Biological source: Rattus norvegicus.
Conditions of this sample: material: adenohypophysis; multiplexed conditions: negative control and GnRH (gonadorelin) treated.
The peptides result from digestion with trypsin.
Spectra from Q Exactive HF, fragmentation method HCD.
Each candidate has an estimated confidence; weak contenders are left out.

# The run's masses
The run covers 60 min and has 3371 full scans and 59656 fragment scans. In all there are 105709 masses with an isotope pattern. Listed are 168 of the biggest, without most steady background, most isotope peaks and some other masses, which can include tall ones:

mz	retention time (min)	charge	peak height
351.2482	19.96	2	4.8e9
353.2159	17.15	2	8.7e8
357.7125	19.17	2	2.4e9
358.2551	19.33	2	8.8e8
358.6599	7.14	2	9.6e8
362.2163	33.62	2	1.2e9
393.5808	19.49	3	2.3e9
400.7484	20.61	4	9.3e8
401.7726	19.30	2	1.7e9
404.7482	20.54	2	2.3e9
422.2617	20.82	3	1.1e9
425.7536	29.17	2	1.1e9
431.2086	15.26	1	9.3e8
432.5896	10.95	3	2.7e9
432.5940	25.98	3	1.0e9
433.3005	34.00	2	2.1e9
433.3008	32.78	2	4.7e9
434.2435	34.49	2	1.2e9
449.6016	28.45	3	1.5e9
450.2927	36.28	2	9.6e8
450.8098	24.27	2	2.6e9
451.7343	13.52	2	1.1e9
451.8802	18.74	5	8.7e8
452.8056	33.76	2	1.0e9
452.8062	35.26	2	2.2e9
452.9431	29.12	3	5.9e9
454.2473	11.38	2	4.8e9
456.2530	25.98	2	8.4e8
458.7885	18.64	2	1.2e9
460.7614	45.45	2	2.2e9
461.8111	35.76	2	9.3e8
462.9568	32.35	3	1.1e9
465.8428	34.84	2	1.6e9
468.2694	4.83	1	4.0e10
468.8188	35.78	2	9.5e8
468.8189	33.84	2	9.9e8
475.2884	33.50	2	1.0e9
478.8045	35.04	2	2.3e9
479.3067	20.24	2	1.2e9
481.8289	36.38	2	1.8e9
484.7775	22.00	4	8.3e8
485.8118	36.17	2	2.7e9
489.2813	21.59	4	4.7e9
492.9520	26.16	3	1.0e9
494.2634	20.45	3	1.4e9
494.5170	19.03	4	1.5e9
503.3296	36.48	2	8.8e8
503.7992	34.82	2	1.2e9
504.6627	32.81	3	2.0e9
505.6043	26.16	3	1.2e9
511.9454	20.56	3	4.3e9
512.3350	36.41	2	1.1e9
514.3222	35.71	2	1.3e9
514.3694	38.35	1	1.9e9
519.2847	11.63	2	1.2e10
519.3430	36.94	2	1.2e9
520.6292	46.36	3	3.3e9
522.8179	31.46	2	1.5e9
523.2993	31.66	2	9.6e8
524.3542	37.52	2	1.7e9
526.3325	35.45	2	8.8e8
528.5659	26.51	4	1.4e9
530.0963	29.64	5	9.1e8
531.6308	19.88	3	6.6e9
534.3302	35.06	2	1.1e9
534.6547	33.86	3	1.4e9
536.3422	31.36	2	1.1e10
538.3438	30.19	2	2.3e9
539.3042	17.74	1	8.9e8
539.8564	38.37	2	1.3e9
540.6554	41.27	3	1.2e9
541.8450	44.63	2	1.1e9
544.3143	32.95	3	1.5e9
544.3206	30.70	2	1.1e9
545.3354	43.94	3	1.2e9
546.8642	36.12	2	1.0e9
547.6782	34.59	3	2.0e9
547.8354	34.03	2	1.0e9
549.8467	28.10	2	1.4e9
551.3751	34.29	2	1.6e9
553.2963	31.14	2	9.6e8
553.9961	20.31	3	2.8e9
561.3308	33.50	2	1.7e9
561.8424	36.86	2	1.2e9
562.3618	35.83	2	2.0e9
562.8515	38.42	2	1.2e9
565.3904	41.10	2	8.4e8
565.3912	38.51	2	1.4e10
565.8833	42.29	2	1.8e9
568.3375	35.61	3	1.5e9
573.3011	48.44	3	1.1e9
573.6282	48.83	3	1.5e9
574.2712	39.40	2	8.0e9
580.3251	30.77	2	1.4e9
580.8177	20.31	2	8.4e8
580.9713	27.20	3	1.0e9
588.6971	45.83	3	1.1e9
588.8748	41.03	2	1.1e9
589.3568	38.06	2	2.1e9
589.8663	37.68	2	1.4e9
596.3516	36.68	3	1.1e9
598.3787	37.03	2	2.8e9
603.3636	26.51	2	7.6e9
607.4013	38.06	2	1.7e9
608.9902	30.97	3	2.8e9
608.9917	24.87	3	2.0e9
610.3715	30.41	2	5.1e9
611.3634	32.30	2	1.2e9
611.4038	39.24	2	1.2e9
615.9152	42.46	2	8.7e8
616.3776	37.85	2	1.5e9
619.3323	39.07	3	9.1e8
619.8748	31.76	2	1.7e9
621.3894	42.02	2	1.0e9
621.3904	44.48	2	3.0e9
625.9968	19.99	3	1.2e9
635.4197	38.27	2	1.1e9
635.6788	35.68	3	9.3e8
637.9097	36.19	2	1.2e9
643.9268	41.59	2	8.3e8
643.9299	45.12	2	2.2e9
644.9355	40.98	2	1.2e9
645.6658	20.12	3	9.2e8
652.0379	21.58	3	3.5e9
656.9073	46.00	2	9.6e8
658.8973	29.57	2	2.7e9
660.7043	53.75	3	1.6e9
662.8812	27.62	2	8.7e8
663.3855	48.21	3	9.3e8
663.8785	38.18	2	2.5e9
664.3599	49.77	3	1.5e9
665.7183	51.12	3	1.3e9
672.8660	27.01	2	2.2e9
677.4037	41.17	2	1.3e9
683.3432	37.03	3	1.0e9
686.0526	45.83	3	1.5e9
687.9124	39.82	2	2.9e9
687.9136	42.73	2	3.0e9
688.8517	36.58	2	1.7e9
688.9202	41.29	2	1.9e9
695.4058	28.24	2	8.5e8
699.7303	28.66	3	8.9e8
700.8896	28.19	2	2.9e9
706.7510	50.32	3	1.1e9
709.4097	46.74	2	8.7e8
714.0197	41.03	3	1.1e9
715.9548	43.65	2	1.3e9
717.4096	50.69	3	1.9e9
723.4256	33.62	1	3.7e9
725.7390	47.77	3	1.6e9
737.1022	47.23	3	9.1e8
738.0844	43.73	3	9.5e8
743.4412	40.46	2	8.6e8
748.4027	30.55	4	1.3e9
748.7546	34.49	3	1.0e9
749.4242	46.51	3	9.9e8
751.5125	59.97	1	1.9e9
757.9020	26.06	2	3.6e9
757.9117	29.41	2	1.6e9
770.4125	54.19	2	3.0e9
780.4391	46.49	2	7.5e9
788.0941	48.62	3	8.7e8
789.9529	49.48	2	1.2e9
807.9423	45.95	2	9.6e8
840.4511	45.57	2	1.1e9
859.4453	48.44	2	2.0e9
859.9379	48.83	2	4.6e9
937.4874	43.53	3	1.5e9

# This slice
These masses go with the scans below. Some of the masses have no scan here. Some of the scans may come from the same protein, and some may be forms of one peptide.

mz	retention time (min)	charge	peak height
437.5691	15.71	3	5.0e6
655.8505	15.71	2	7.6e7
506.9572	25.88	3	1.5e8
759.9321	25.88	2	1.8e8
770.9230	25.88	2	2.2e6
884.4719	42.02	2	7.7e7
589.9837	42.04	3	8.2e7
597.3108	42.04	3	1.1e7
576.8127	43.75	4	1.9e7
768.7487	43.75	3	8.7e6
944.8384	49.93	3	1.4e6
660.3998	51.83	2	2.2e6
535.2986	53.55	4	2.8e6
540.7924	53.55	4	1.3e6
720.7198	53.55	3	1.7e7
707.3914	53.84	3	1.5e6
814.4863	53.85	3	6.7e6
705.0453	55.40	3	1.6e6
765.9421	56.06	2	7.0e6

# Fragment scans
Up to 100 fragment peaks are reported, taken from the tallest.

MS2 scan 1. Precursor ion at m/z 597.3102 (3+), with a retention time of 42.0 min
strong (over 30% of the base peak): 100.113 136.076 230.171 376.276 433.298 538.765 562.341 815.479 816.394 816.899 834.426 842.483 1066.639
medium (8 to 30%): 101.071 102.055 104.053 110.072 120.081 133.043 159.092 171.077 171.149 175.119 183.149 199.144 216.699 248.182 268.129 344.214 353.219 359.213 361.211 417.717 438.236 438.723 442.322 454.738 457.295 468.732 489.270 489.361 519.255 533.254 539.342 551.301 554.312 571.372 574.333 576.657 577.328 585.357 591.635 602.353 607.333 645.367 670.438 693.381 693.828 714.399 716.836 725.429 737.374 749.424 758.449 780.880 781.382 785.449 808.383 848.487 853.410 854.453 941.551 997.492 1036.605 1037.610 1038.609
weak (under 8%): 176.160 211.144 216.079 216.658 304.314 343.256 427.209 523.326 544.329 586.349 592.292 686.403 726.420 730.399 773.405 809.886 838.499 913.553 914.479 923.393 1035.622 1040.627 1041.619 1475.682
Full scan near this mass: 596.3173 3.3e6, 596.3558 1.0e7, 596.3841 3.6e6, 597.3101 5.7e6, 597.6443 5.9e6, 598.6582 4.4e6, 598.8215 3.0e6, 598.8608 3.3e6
Peptide: (tmt)-NLQEAEEWYK(tmt) and a sodium ion in place of a proton (+21.982 Da), position not fixed by the fragments - favoured
Protein: Vimentin (Vim, P31000) (or a close relative), if the peptide is right
What each peak is: {"imm Q": 101.071, "imm E": 102.055, "imm Y": 136.076, "imm W": 159.092, "cleaved tag": 230.171, "b1": 344.214, "y1": 376.276, "y4^2": 438.723, "b2": 457.295, "y6^2": 538.765, "y2": 539.342, "b3": 585.357, "prec-NH3^3": 591.635, "a4": 686.403, "b4": 714.399, "b6": 914.479}

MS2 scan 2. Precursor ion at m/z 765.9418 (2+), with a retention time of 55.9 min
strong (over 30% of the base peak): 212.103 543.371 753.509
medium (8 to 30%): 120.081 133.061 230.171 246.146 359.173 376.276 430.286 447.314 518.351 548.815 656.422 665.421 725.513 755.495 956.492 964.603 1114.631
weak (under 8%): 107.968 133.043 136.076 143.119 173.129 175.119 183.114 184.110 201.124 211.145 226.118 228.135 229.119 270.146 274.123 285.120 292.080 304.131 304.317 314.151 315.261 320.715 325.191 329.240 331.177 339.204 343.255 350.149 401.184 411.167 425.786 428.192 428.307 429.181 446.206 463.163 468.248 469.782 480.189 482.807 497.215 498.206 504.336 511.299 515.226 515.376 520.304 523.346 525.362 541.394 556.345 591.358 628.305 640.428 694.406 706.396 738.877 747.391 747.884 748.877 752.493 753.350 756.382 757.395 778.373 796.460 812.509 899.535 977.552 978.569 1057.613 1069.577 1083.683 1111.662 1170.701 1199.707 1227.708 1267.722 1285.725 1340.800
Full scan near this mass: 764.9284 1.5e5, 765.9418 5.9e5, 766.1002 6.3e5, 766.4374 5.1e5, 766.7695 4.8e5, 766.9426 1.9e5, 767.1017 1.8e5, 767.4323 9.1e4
Peptide: (tmt)-ISLPLPNFSSLN - secure
Protein: Vimentin (Vim, P31000)
What each peak is: {"imm F": 120.081, "y1": 133.061, "y2-H2O": 228.135, "y2-NH3": 229.119, "cleaved tag": 230.171, "y2": 246.146, "a1": 315.261, "b1": 343.255, "PNF internal": 359.173, "b2": 430.286, "PNFS internal": 446.206, "a3": 515.376, "b3-H2O": 525.362, "b3": 543.371, "b4": 640.428, "a5": 725.513, "b5": 753.509, "y7": 778.373, "b7": 964.603, "b10-H2O": 1267.722}

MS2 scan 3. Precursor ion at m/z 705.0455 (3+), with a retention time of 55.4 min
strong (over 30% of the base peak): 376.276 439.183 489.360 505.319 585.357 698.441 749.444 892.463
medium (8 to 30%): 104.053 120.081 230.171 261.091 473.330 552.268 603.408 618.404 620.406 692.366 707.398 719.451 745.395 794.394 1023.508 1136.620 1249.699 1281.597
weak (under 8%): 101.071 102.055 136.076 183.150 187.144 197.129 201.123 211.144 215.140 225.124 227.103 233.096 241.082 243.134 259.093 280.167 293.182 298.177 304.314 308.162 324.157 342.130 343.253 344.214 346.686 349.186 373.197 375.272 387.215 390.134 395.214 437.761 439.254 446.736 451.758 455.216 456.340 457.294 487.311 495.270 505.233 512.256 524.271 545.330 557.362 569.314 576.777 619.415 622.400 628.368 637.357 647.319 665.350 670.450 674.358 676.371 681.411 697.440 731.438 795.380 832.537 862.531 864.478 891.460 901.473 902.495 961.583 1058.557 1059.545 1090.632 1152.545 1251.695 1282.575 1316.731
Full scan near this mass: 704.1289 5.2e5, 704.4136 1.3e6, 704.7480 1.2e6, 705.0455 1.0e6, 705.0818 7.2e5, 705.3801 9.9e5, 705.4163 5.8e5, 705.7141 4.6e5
Peptide: (tmt)-SELDAFMEELTLEK(tmt) - secure
Protein: Zinc finger protein 483 (Zfp483, A6KDV6)
What each peak is: {"imm E": 102.055, "imm M": 104.053, "imm F": 120.081, "cleaved tag": 230.171, "y1": 376.276, "MEE internal": 390.134, "y2-H2O": 487.311, "y2": 505.319, "y3": 618.404, "b4": 674.358, "y4": 719.451, "b5": 745.395, "y5": 832.537, "b6": 892.463, "y6": 961.583, "b7": 1023.508, "y7": 1090.632, "b8": 1152.545, "b9": 1281.597}
Apparently also in the isolation window: (tmt)-NLQIPPEDLIEMLK(tmt) [z=3] - y2 489.360, b3 585.357, y3 620.406, b4 698.441, y4 749.444, y5 862.531, b8 1136.620, b9 1249.699, y9 1316.731

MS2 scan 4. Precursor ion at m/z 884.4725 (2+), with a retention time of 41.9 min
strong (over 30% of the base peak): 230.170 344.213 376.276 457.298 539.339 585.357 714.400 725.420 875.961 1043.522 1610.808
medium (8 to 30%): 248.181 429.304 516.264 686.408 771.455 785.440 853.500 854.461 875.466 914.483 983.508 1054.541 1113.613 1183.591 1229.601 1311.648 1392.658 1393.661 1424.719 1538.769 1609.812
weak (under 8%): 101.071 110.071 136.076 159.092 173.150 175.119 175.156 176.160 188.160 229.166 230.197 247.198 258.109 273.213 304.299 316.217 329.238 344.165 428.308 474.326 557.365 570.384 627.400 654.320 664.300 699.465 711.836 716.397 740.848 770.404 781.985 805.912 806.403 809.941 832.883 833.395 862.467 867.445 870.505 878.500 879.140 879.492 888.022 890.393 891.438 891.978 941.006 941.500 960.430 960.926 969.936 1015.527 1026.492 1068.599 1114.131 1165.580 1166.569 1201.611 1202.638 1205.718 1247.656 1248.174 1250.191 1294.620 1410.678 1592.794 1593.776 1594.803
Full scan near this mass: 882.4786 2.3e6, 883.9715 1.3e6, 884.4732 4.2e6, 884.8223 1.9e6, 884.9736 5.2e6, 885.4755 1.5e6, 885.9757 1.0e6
Peptide: (tmt)-NLQEAEEWYK(tmt) - secure
Protein: Vimentin (Vim, P31000) (or a close relative)
What each peak is: {"imm Q": 101.071, "imm Y": 136.076, "imm W": 159.092, "cleaved tag": 230.170, "QE internal": 258.109, "a1": 316.217, "b1": 344.213, "y1": 376.276, "a2": 429.304, "b2": 457.298, "y2": 539.339, "a3": 557.365, "b3": 585.357, "a4": 686.408, "b4": 714.400, "y3": 725.420, "b5": 785.440, "y4": 854.461, "prec-H2O^2": 875.466, "prec-NH3^2": 875.961, "b6": 914.483, "y5": 983.508, "a7": 1015.527, "b7-NH3": 1026.492, "b7": 1043.522, "y6": 1054.541, "y7-H2O": 1165.580, "y7": 1183.591, "a8": 1201.611, "b8": 1229.601, "y8-NH3": 1294.620, "y8": 1311.648, "b9": 1392.658, "b9+i": 1393.661, "y9": 1424.719}

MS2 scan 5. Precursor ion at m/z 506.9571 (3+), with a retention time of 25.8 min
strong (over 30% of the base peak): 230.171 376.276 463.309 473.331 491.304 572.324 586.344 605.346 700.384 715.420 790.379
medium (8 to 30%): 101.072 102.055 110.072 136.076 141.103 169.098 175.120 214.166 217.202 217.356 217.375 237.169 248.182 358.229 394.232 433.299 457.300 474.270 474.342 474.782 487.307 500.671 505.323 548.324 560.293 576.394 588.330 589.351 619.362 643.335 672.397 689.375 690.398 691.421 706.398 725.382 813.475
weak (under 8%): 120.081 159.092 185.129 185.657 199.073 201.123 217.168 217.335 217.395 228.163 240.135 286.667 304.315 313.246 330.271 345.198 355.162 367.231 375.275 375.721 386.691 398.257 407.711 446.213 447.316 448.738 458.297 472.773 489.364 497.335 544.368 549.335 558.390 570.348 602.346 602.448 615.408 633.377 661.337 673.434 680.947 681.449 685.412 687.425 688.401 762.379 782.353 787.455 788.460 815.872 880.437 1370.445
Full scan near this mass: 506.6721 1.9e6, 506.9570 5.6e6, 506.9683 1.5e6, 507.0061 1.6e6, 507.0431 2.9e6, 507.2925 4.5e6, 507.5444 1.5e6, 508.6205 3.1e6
Peptide: (tmt)-QVDQLTNDK(tmt) - secure
Protein: Vimentin (Vim, P31000)
What each peak is: {"imm Q": 101.072, "cleaved tag": 230.171, "b1": 358.229, "y1": 376.276, "b2": 457.300, "y6^2": 474.270, "y2": 491.304, "b3": 572.324, "y3": 605.346, "y4-NH3": 689.375, "b4": 700.384, "y4": 706.398, "b5": 813.475}

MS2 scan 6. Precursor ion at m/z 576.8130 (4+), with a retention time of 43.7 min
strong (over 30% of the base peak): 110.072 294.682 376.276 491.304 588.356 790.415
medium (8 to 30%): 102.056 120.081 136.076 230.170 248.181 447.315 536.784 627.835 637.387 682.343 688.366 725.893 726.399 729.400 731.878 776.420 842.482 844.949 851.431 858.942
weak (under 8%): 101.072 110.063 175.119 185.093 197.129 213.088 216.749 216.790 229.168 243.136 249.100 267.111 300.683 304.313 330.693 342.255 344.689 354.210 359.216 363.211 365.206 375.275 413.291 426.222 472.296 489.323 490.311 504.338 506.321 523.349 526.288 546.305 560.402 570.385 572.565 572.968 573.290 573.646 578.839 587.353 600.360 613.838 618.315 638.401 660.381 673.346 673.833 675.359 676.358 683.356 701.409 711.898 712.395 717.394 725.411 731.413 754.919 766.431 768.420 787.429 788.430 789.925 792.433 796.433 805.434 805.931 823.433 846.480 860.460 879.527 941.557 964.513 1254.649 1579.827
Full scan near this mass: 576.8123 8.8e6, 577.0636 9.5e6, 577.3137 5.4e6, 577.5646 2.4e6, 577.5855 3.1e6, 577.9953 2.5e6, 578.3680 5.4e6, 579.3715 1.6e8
Peptide: (tmt)-ELQELVQYPVEHPDK(tmt) + a sodium ion in place of a proton (+21.982 Da) (site open) - probable
Protein: Transitional endoplasmic reticulum ATPase (Vcp, P46462)
What each peak is: {"imm Q": 101.072, "imm E": 102.056, "imm H": 110.072, "imm Y": 136.076, "PD-CO internal": 185.093, "PV internal": 197.129, "PD internal": 213.088, "cleaved tag": 230.170, "EL internal": 243.136, "y3^2": 294.682, "y4-H2O^2": 354.210, "b1": 359.216, "y4^2": 363.211, "y1": 376.276, "b2": 472.296, "y2": 491.304, "y7^2": 536.784, "y3": 588.356, "b3": 600.360, "y8^2": 618.315, "y9-H2O^2": 673.346, "y9-NH3^2": 673.833, "y9^2": 682.343, "y4": 725.411, "b4": 729.400, "y10^2": 731.878, "y11^2": 788.430, "b5": 842.482, "b12^2": 858.942, "b6": 941.557, "y14-H2O^2": 964.513, "b11": 1579.827}

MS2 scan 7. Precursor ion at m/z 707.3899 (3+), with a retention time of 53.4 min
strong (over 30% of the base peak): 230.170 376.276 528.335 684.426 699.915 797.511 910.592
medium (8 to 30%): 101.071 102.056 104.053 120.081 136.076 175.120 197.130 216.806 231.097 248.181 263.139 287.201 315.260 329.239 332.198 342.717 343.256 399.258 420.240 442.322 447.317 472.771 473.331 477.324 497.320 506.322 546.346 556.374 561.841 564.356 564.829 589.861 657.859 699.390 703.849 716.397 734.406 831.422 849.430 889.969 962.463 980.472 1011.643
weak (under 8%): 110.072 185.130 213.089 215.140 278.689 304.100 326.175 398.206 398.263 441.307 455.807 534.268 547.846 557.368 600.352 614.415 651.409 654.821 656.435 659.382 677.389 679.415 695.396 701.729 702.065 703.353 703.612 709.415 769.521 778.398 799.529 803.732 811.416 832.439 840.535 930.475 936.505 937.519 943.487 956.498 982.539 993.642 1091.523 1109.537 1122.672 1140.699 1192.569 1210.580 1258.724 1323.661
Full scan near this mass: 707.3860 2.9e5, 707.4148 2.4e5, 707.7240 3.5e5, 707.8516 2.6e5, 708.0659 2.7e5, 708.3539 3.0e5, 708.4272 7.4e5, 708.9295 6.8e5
Peptide: none found

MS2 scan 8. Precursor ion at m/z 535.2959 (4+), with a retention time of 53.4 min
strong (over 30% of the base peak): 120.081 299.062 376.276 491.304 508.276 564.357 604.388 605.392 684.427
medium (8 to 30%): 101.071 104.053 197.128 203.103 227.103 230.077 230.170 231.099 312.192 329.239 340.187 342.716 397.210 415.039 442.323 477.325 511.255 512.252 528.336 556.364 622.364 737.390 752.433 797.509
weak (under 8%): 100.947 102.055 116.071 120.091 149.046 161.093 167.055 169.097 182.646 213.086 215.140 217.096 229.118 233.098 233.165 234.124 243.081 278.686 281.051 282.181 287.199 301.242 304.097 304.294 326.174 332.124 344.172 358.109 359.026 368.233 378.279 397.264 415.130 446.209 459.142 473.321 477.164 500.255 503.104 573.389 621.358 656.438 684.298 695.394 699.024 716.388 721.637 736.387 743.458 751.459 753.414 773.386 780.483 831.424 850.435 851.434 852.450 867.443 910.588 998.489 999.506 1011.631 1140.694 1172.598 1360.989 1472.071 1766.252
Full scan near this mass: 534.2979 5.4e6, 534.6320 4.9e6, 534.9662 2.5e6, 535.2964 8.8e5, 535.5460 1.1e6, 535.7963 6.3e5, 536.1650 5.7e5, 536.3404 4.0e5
Peptide: (tmt)-VINQILTEMDGMSTK(tmt) - secure
Protein: Transitional endoplasmic reticulum ATPase (Vcp, P46462)
What each peak is: {"imm Q": 101.071, "imm E": 102.055, "imm M": 104.053, "cleaved tag": 230.170, "a1": 301.242, "MDG internal": 304.097, "b1": 329.239, "y1": 376.276, "b2": 442.323, "TEMD internal": 477.164, "y2": 477.325, "b3": 556.364, "y3": 564.357, "b4": 684.427, "y4": 695.394, "b5-NH3": 780.483, "b5": 797.509, "y6-NH3": 850.435, "y6": 867.443, "b6": 910.588, "y7": 998.489, "b7": 1011.631, "b8": 1140.694}

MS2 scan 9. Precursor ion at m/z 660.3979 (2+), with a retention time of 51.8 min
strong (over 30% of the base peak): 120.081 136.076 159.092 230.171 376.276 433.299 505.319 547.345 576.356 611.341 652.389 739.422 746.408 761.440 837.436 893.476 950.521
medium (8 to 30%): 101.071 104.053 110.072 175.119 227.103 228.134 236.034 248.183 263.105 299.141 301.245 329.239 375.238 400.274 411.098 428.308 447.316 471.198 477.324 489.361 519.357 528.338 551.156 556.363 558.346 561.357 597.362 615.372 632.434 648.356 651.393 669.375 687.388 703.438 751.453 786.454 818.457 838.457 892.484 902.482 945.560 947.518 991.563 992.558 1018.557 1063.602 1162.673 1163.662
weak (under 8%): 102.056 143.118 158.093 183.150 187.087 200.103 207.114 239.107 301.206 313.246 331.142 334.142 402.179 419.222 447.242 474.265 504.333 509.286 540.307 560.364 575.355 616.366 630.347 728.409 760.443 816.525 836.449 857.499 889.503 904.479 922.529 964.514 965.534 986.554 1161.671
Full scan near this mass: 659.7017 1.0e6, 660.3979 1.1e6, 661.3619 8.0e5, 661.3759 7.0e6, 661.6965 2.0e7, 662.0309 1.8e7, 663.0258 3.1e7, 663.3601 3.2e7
Peptide: (tmt)-VVQFLESLR - secure
Protein: TERF1 interacting nuclear factor 2 (Tinf2, A0ABK0LGH0)
What each peak is: {"imm Q": 101.071, "imm E": 102.056, "imm F": 120.081, "y1-NH3": 158.093, "y1": 175.119, "cleaved tag": 230.171, "a1": 301.245, "b1": 329.239, "y3": 375.238, "b2": 428.308, "b3": 556.363, "prec-H2O^2": 651.393, "b4": 703.438, "y6-H2O": 746.408, "b5": 816.525, "y7": 892.484, "b6": 945.560, "y8": 991.563, "y8+i": 992.558}

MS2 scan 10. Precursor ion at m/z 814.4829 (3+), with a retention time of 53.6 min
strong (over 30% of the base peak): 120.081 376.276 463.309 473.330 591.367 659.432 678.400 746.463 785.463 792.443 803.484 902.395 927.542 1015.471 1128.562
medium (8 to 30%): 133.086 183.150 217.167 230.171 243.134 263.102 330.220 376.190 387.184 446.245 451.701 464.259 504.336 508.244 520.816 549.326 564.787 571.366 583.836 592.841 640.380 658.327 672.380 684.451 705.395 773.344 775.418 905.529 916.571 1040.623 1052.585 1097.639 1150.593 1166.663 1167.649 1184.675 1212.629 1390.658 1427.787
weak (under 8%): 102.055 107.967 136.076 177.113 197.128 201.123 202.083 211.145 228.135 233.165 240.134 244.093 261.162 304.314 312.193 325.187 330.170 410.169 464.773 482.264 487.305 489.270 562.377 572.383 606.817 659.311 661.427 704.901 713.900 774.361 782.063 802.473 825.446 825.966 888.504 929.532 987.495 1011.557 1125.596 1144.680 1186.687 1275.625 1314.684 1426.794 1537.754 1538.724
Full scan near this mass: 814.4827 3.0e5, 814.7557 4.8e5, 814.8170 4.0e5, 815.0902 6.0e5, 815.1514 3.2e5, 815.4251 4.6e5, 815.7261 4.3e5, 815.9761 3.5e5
Peptide: (tmt)-EVLLENLGSLEVLGSPVSK(tmt) - secure
Protein: Zinc finger protein 483 (Zfp483, A6KDV6)
What each peak is: {"imm E": 102.055, "cleaved tag": 230.171, "y4^2": 330.220, "y1": 376.276, "y2": 463.309, "y3": 562.377, "b3": 571.366, "y4": 659.432, "b4": 684.451, "y5": 746.463, "y6": 803.484, "y7": 916.571, "b6": 927.542, "b7": 1040.623, "b8": 1097.639, "y9": 1144.680, "b9-H2O": 1166.663, "b9-NH3": 1167.649, "b9": 1184.675, "b11": 1426.794, "b11+i": 1427.787}
Apparently also in the isolation window: (tmt)-SEPDDELLFDFLNSSQK(tmt) [z=3] - b2 446.245, y2 504.336, y3 591.367, b4 658.327, y4 678.400, y5 792.443, b6 902.395, y6 905.529, b8 1128.562, b9 1275.625, y9 1314.684, b10 1390.658

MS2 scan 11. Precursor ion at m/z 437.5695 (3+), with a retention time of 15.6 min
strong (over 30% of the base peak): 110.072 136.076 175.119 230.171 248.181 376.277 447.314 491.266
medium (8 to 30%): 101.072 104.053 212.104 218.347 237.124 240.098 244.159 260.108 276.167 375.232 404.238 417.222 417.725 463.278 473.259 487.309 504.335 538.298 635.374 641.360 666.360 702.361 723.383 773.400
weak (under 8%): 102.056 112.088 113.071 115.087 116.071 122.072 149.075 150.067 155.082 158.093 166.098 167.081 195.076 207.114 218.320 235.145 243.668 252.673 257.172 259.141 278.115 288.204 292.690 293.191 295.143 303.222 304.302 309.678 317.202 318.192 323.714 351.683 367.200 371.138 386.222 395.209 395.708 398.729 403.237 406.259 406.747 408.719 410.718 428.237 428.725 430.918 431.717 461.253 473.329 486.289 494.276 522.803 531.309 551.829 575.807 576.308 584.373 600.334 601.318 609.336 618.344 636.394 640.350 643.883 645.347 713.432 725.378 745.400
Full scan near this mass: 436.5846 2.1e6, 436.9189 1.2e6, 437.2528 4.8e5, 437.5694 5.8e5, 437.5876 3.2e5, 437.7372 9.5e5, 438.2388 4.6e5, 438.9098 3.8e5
Peptide: (tmt)-SSSPGGAYVTR - secure
Protein: Vimentin (Vim, P31000)
What each peak is: {"imm R-NH3": 112.088, "imm Y": 136.076, "y1-NH3": 158.093, "y1": 175.119, "PGG internal": 212.104, "cleaved tag": 230.171, "y2-NH3": 259.141, "y2": 276.167, "b1": 317.202, "y3": 375.232, "b2-H2O": 386.222, "b2": 404.238, "y8^2": 410.718, "b3-H2O": 473.259, "b3": 491.266, "y4": 538.298, "y5": 609.336, "b5": 645.347, "y6": 666.360, "b6": 702.361, "y7": 723.383, "a7": 745.400, "b7": 773.400}

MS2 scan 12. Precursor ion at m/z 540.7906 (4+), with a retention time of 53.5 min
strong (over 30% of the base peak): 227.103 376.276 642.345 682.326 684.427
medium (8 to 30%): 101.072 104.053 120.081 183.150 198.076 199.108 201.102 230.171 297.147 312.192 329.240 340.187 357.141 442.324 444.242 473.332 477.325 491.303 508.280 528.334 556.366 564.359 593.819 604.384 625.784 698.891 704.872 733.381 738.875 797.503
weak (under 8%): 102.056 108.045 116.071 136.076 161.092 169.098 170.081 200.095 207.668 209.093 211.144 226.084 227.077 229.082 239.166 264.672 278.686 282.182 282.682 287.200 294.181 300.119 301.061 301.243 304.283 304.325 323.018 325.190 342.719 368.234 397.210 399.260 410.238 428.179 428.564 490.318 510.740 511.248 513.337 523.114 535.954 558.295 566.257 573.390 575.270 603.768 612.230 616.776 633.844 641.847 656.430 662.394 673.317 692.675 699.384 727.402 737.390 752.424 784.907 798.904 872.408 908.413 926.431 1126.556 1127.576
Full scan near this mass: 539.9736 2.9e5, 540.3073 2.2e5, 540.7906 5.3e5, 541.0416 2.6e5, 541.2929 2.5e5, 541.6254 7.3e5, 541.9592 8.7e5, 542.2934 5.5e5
Relative to scan 8, this peptide measures about 21.98 Da heavier. Shared peaks include that scan's b1, b2, b3, b4, b5, y1, y2 and y3.
Peptide: (tmt)-VINQILTEMDGMSTK(tmt), carrying a sodium ion in place of a proton (+21.982 Da) at an undetermined site - probable
Protein: Transitional endoplasmic reticulum ATPase (Vcp, P46462)
What each peak is: {"imm Q": 101.072, "imm E": 102.056, "imm M": 104.053, "cleaved tag": 230.171, "y2^2": 239.166, "y3^2": 282.682, "a1": 301.243, "b1": 329.240, "y1": 376.276, "b2": 442.324, "y2": 477.325, "y7^2": 510.740, "b3": 556.366, "y3": 564.359, "y8-H2O^2": 566.257, "y9-H2O^2": 616.776, "y9^2": 625.784, "a4": 656.430, "y10-H2O^2": 673.317, "y10^2": 682.326, "b4": 684.427, "y11^2": 738.875, "y5": 752.424, "b5": 797.503, "y6-NH3": 872.408}

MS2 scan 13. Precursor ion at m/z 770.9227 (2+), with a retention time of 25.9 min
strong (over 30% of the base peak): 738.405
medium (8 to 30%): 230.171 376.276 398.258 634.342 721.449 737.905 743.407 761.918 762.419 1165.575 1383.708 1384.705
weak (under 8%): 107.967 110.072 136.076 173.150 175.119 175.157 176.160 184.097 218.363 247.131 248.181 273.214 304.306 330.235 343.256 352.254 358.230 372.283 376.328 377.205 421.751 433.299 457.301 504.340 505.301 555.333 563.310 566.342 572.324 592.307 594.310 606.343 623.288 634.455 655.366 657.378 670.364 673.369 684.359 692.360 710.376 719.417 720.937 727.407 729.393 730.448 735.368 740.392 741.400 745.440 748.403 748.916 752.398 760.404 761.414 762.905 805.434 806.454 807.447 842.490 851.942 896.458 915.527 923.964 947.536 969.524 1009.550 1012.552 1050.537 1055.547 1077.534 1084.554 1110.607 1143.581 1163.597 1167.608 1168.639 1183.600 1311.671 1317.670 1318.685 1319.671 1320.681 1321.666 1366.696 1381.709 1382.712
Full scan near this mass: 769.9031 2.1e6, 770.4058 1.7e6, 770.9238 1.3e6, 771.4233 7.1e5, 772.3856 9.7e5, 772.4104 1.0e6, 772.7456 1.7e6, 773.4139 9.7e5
Peptide: (tmt)-QVDQLTNDK(tmt) plus a sodium ion in place of a proton (+21.982 Da), site not determined - outside chance
Protein: Vimentin (Vim, P31000), if the peptide is right
What each peak is: {"cleaved tag": 230.171, "a1": 330.235, "b1": 358.230, "y1": 376.276, "b2": 457.301, "y8^2": 592.307, "b3": 594.310, "prec-H2O^2": 761.918, "prec-NH3^2": 762.419, "y6": 947.536, "b7": 1050.537, "y7": 1084.554, "b8": 1165.575, "y8": 1183.600}

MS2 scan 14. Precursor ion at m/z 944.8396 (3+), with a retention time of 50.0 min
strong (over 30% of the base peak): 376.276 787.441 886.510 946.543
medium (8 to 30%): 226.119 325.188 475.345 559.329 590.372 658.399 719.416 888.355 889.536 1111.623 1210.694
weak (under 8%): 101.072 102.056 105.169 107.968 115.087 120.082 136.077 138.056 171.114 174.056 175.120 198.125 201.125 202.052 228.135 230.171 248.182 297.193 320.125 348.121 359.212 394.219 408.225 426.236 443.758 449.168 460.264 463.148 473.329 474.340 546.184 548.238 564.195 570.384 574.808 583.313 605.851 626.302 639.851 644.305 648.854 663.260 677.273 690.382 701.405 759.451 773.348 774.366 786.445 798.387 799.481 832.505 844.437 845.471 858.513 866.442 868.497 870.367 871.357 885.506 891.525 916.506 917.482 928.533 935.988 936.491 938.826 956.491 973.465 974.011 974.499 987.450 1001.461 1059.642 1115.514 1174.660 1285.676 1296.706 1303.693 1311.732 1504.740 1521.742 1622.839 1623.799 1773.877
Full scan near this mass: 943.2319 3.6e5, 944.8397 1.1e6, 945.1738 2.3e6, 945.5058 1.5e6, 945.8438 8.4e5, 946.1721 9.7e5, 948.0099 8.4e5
Peptide: (tmt)-ETVVEVPQVTW(diox)EDIGGLEDVK(tmt) - probable
Protein: Transitional endoplasmic reticulum ATPase (Vcp, P46462)
What each peak is: {"imm Q": 101.072, "imm E": 102.056, "IG internal": 171.114, "PQ-CO internal": 198.125, "TV internal": 201.125, "PQ internal": 226.119, "QV internal": 228.135, "cleaved tag": 230.171, "TW(diox) internal": 320.125, "VPQ internal": 325.188, "W(diox)E internal": 348.121, "b1": 359.212, "y1": 376.276, "PQVT internal": 426.236, "TW(diox)E internal": 449.168, "b2": 460.264, "W(diox)ED internal": 463.148, "y2": 475.345, "VTW(diox)E internal": 548.238, "b3": 559.329, "TW(diox)ED internal": 564.195, "y3": 590.372, "PQVTW(diox) internal": 644.305, "b4": 658.399, "y4-H2O": 701.405, "y4": 719.416, "a5": 759.451, "PQVTW(diox)E internal": 773.348, "b5": 787.441, "y5": 832.505, "a6": 858.513, "b6-H2O": 868.497, "b6": 886.510, "y7-H2O": 928.533, "prec-H2O^3": 938.826, "y7": 946.543, "y15^2": 974.011, "y8": 1059.642, "b8": 1111.623, "y9": 1174.660, "b9": 1210.694, "y10-H2O": 1285.676, "y10": 1303.693, "b10": 1311.732, "y11-NH3": 1504.740, "b13": 1773.877}

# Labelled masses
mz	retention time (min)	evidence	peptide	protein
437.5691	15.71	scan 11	(tmt)-SSSPGGAYVTR	Vim
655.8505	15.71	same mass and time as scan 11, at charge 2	(tmt)-SSSPGGAYVTR	Vim
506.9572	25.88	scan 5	(tmt)-QVDQLTNDK(tmt)	Vim
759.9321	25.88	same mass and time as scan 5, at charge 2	(tmt)-QVDQLTNDK(tmt)	Vim
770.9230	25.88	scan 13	(tmt)-QVDQLTNDK(tmt), carrying a sodium ion in place of a proton (+21.982 Da) at an undetermined site (only a guess)	Vim, if the peptide is right
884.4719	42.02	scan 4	(tmt)-NLQEAEEWYK(tmt)	Vim (or a close relative)
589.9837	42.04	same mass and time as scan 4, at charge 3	(tmt)-NLQEAEEWYK(tmt)	Vim (or a close relative)
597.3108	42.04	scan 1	(tmt)-NLQEAEEWYK(tmt) + a sodium ion in place of a proton (+21.982 Da) (site open) (uncertain)	Vim (or a close relative), if the peptide is right
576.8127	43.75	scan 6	(tmt)-ELQELVQYPVEHPDK(tmt) + a sodium ion in place of a proton (+21.982 Da) (site open)	Vcp
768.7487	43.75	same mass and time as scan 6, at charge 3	(tmt)-ELQELVQYPVEHPDK(tmt) and a sodium ion in place of a proton (+21.982 Da), position not fixed by the fragments	Vcp
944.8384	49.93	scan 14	(tmt)-ETVVEVPQVTW(diox)EDIGGLEDVK(tmt)	Vcp
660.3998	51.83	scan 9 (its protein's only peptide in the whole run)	(tmt)-VVQFLESLR	Tinf2 (rests on one peptide)
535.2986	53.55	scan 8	(tmt)-VINQILTEMDGMSTK(tmt)	Vcp
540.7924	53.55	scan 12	(tmt)-VINQILTEMDGMSTK(tmt) and a sodium ion in place of a proton (+21.982 Da), position not fixed by the fragments	Vcp
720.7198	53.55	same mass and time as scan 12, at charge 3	(tmt)-VINQILTEMDGMSTK(tmt), carrying a sodium ion in place of a proton (+21.982 Da) at an undetermined site	Vcp
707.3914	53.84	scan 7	unassigned	-
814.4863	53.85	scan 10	(tmt)-EVLLENLGSLEVLGSPVSK(tmt)	Zfp483
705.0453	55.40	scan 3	(tmt)-SELDAFMEELTLEK(tmt)	Zfp483
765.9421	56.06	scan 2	(tmt)-ISLPLPNFSSLN	Vim

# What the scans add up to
- Scans 2, 4, 5 and 11: 4 peptides of Vimentin (Vim, P31000). These scans cover residues 54-64, 160-168, 283-292 and 411-422 of its 466 residues. 1 of the peptides could also come from a close relative. Scans 1 and 13 may belong here too.
- Scans 3 and 10: 2 peptides of Zinc finger protein 483 (Zfp483, A6KDV6). These scans cover residues 203-221 and 258-271 of its 733 residues.
- Scans 6, 8, 12 and 14: 3 peptides of Transitional endoplasmic reticulum ATPase (Vcp, P46462). These scans cover residues 466-486, 488-502 and 600-614 of its 806 residues.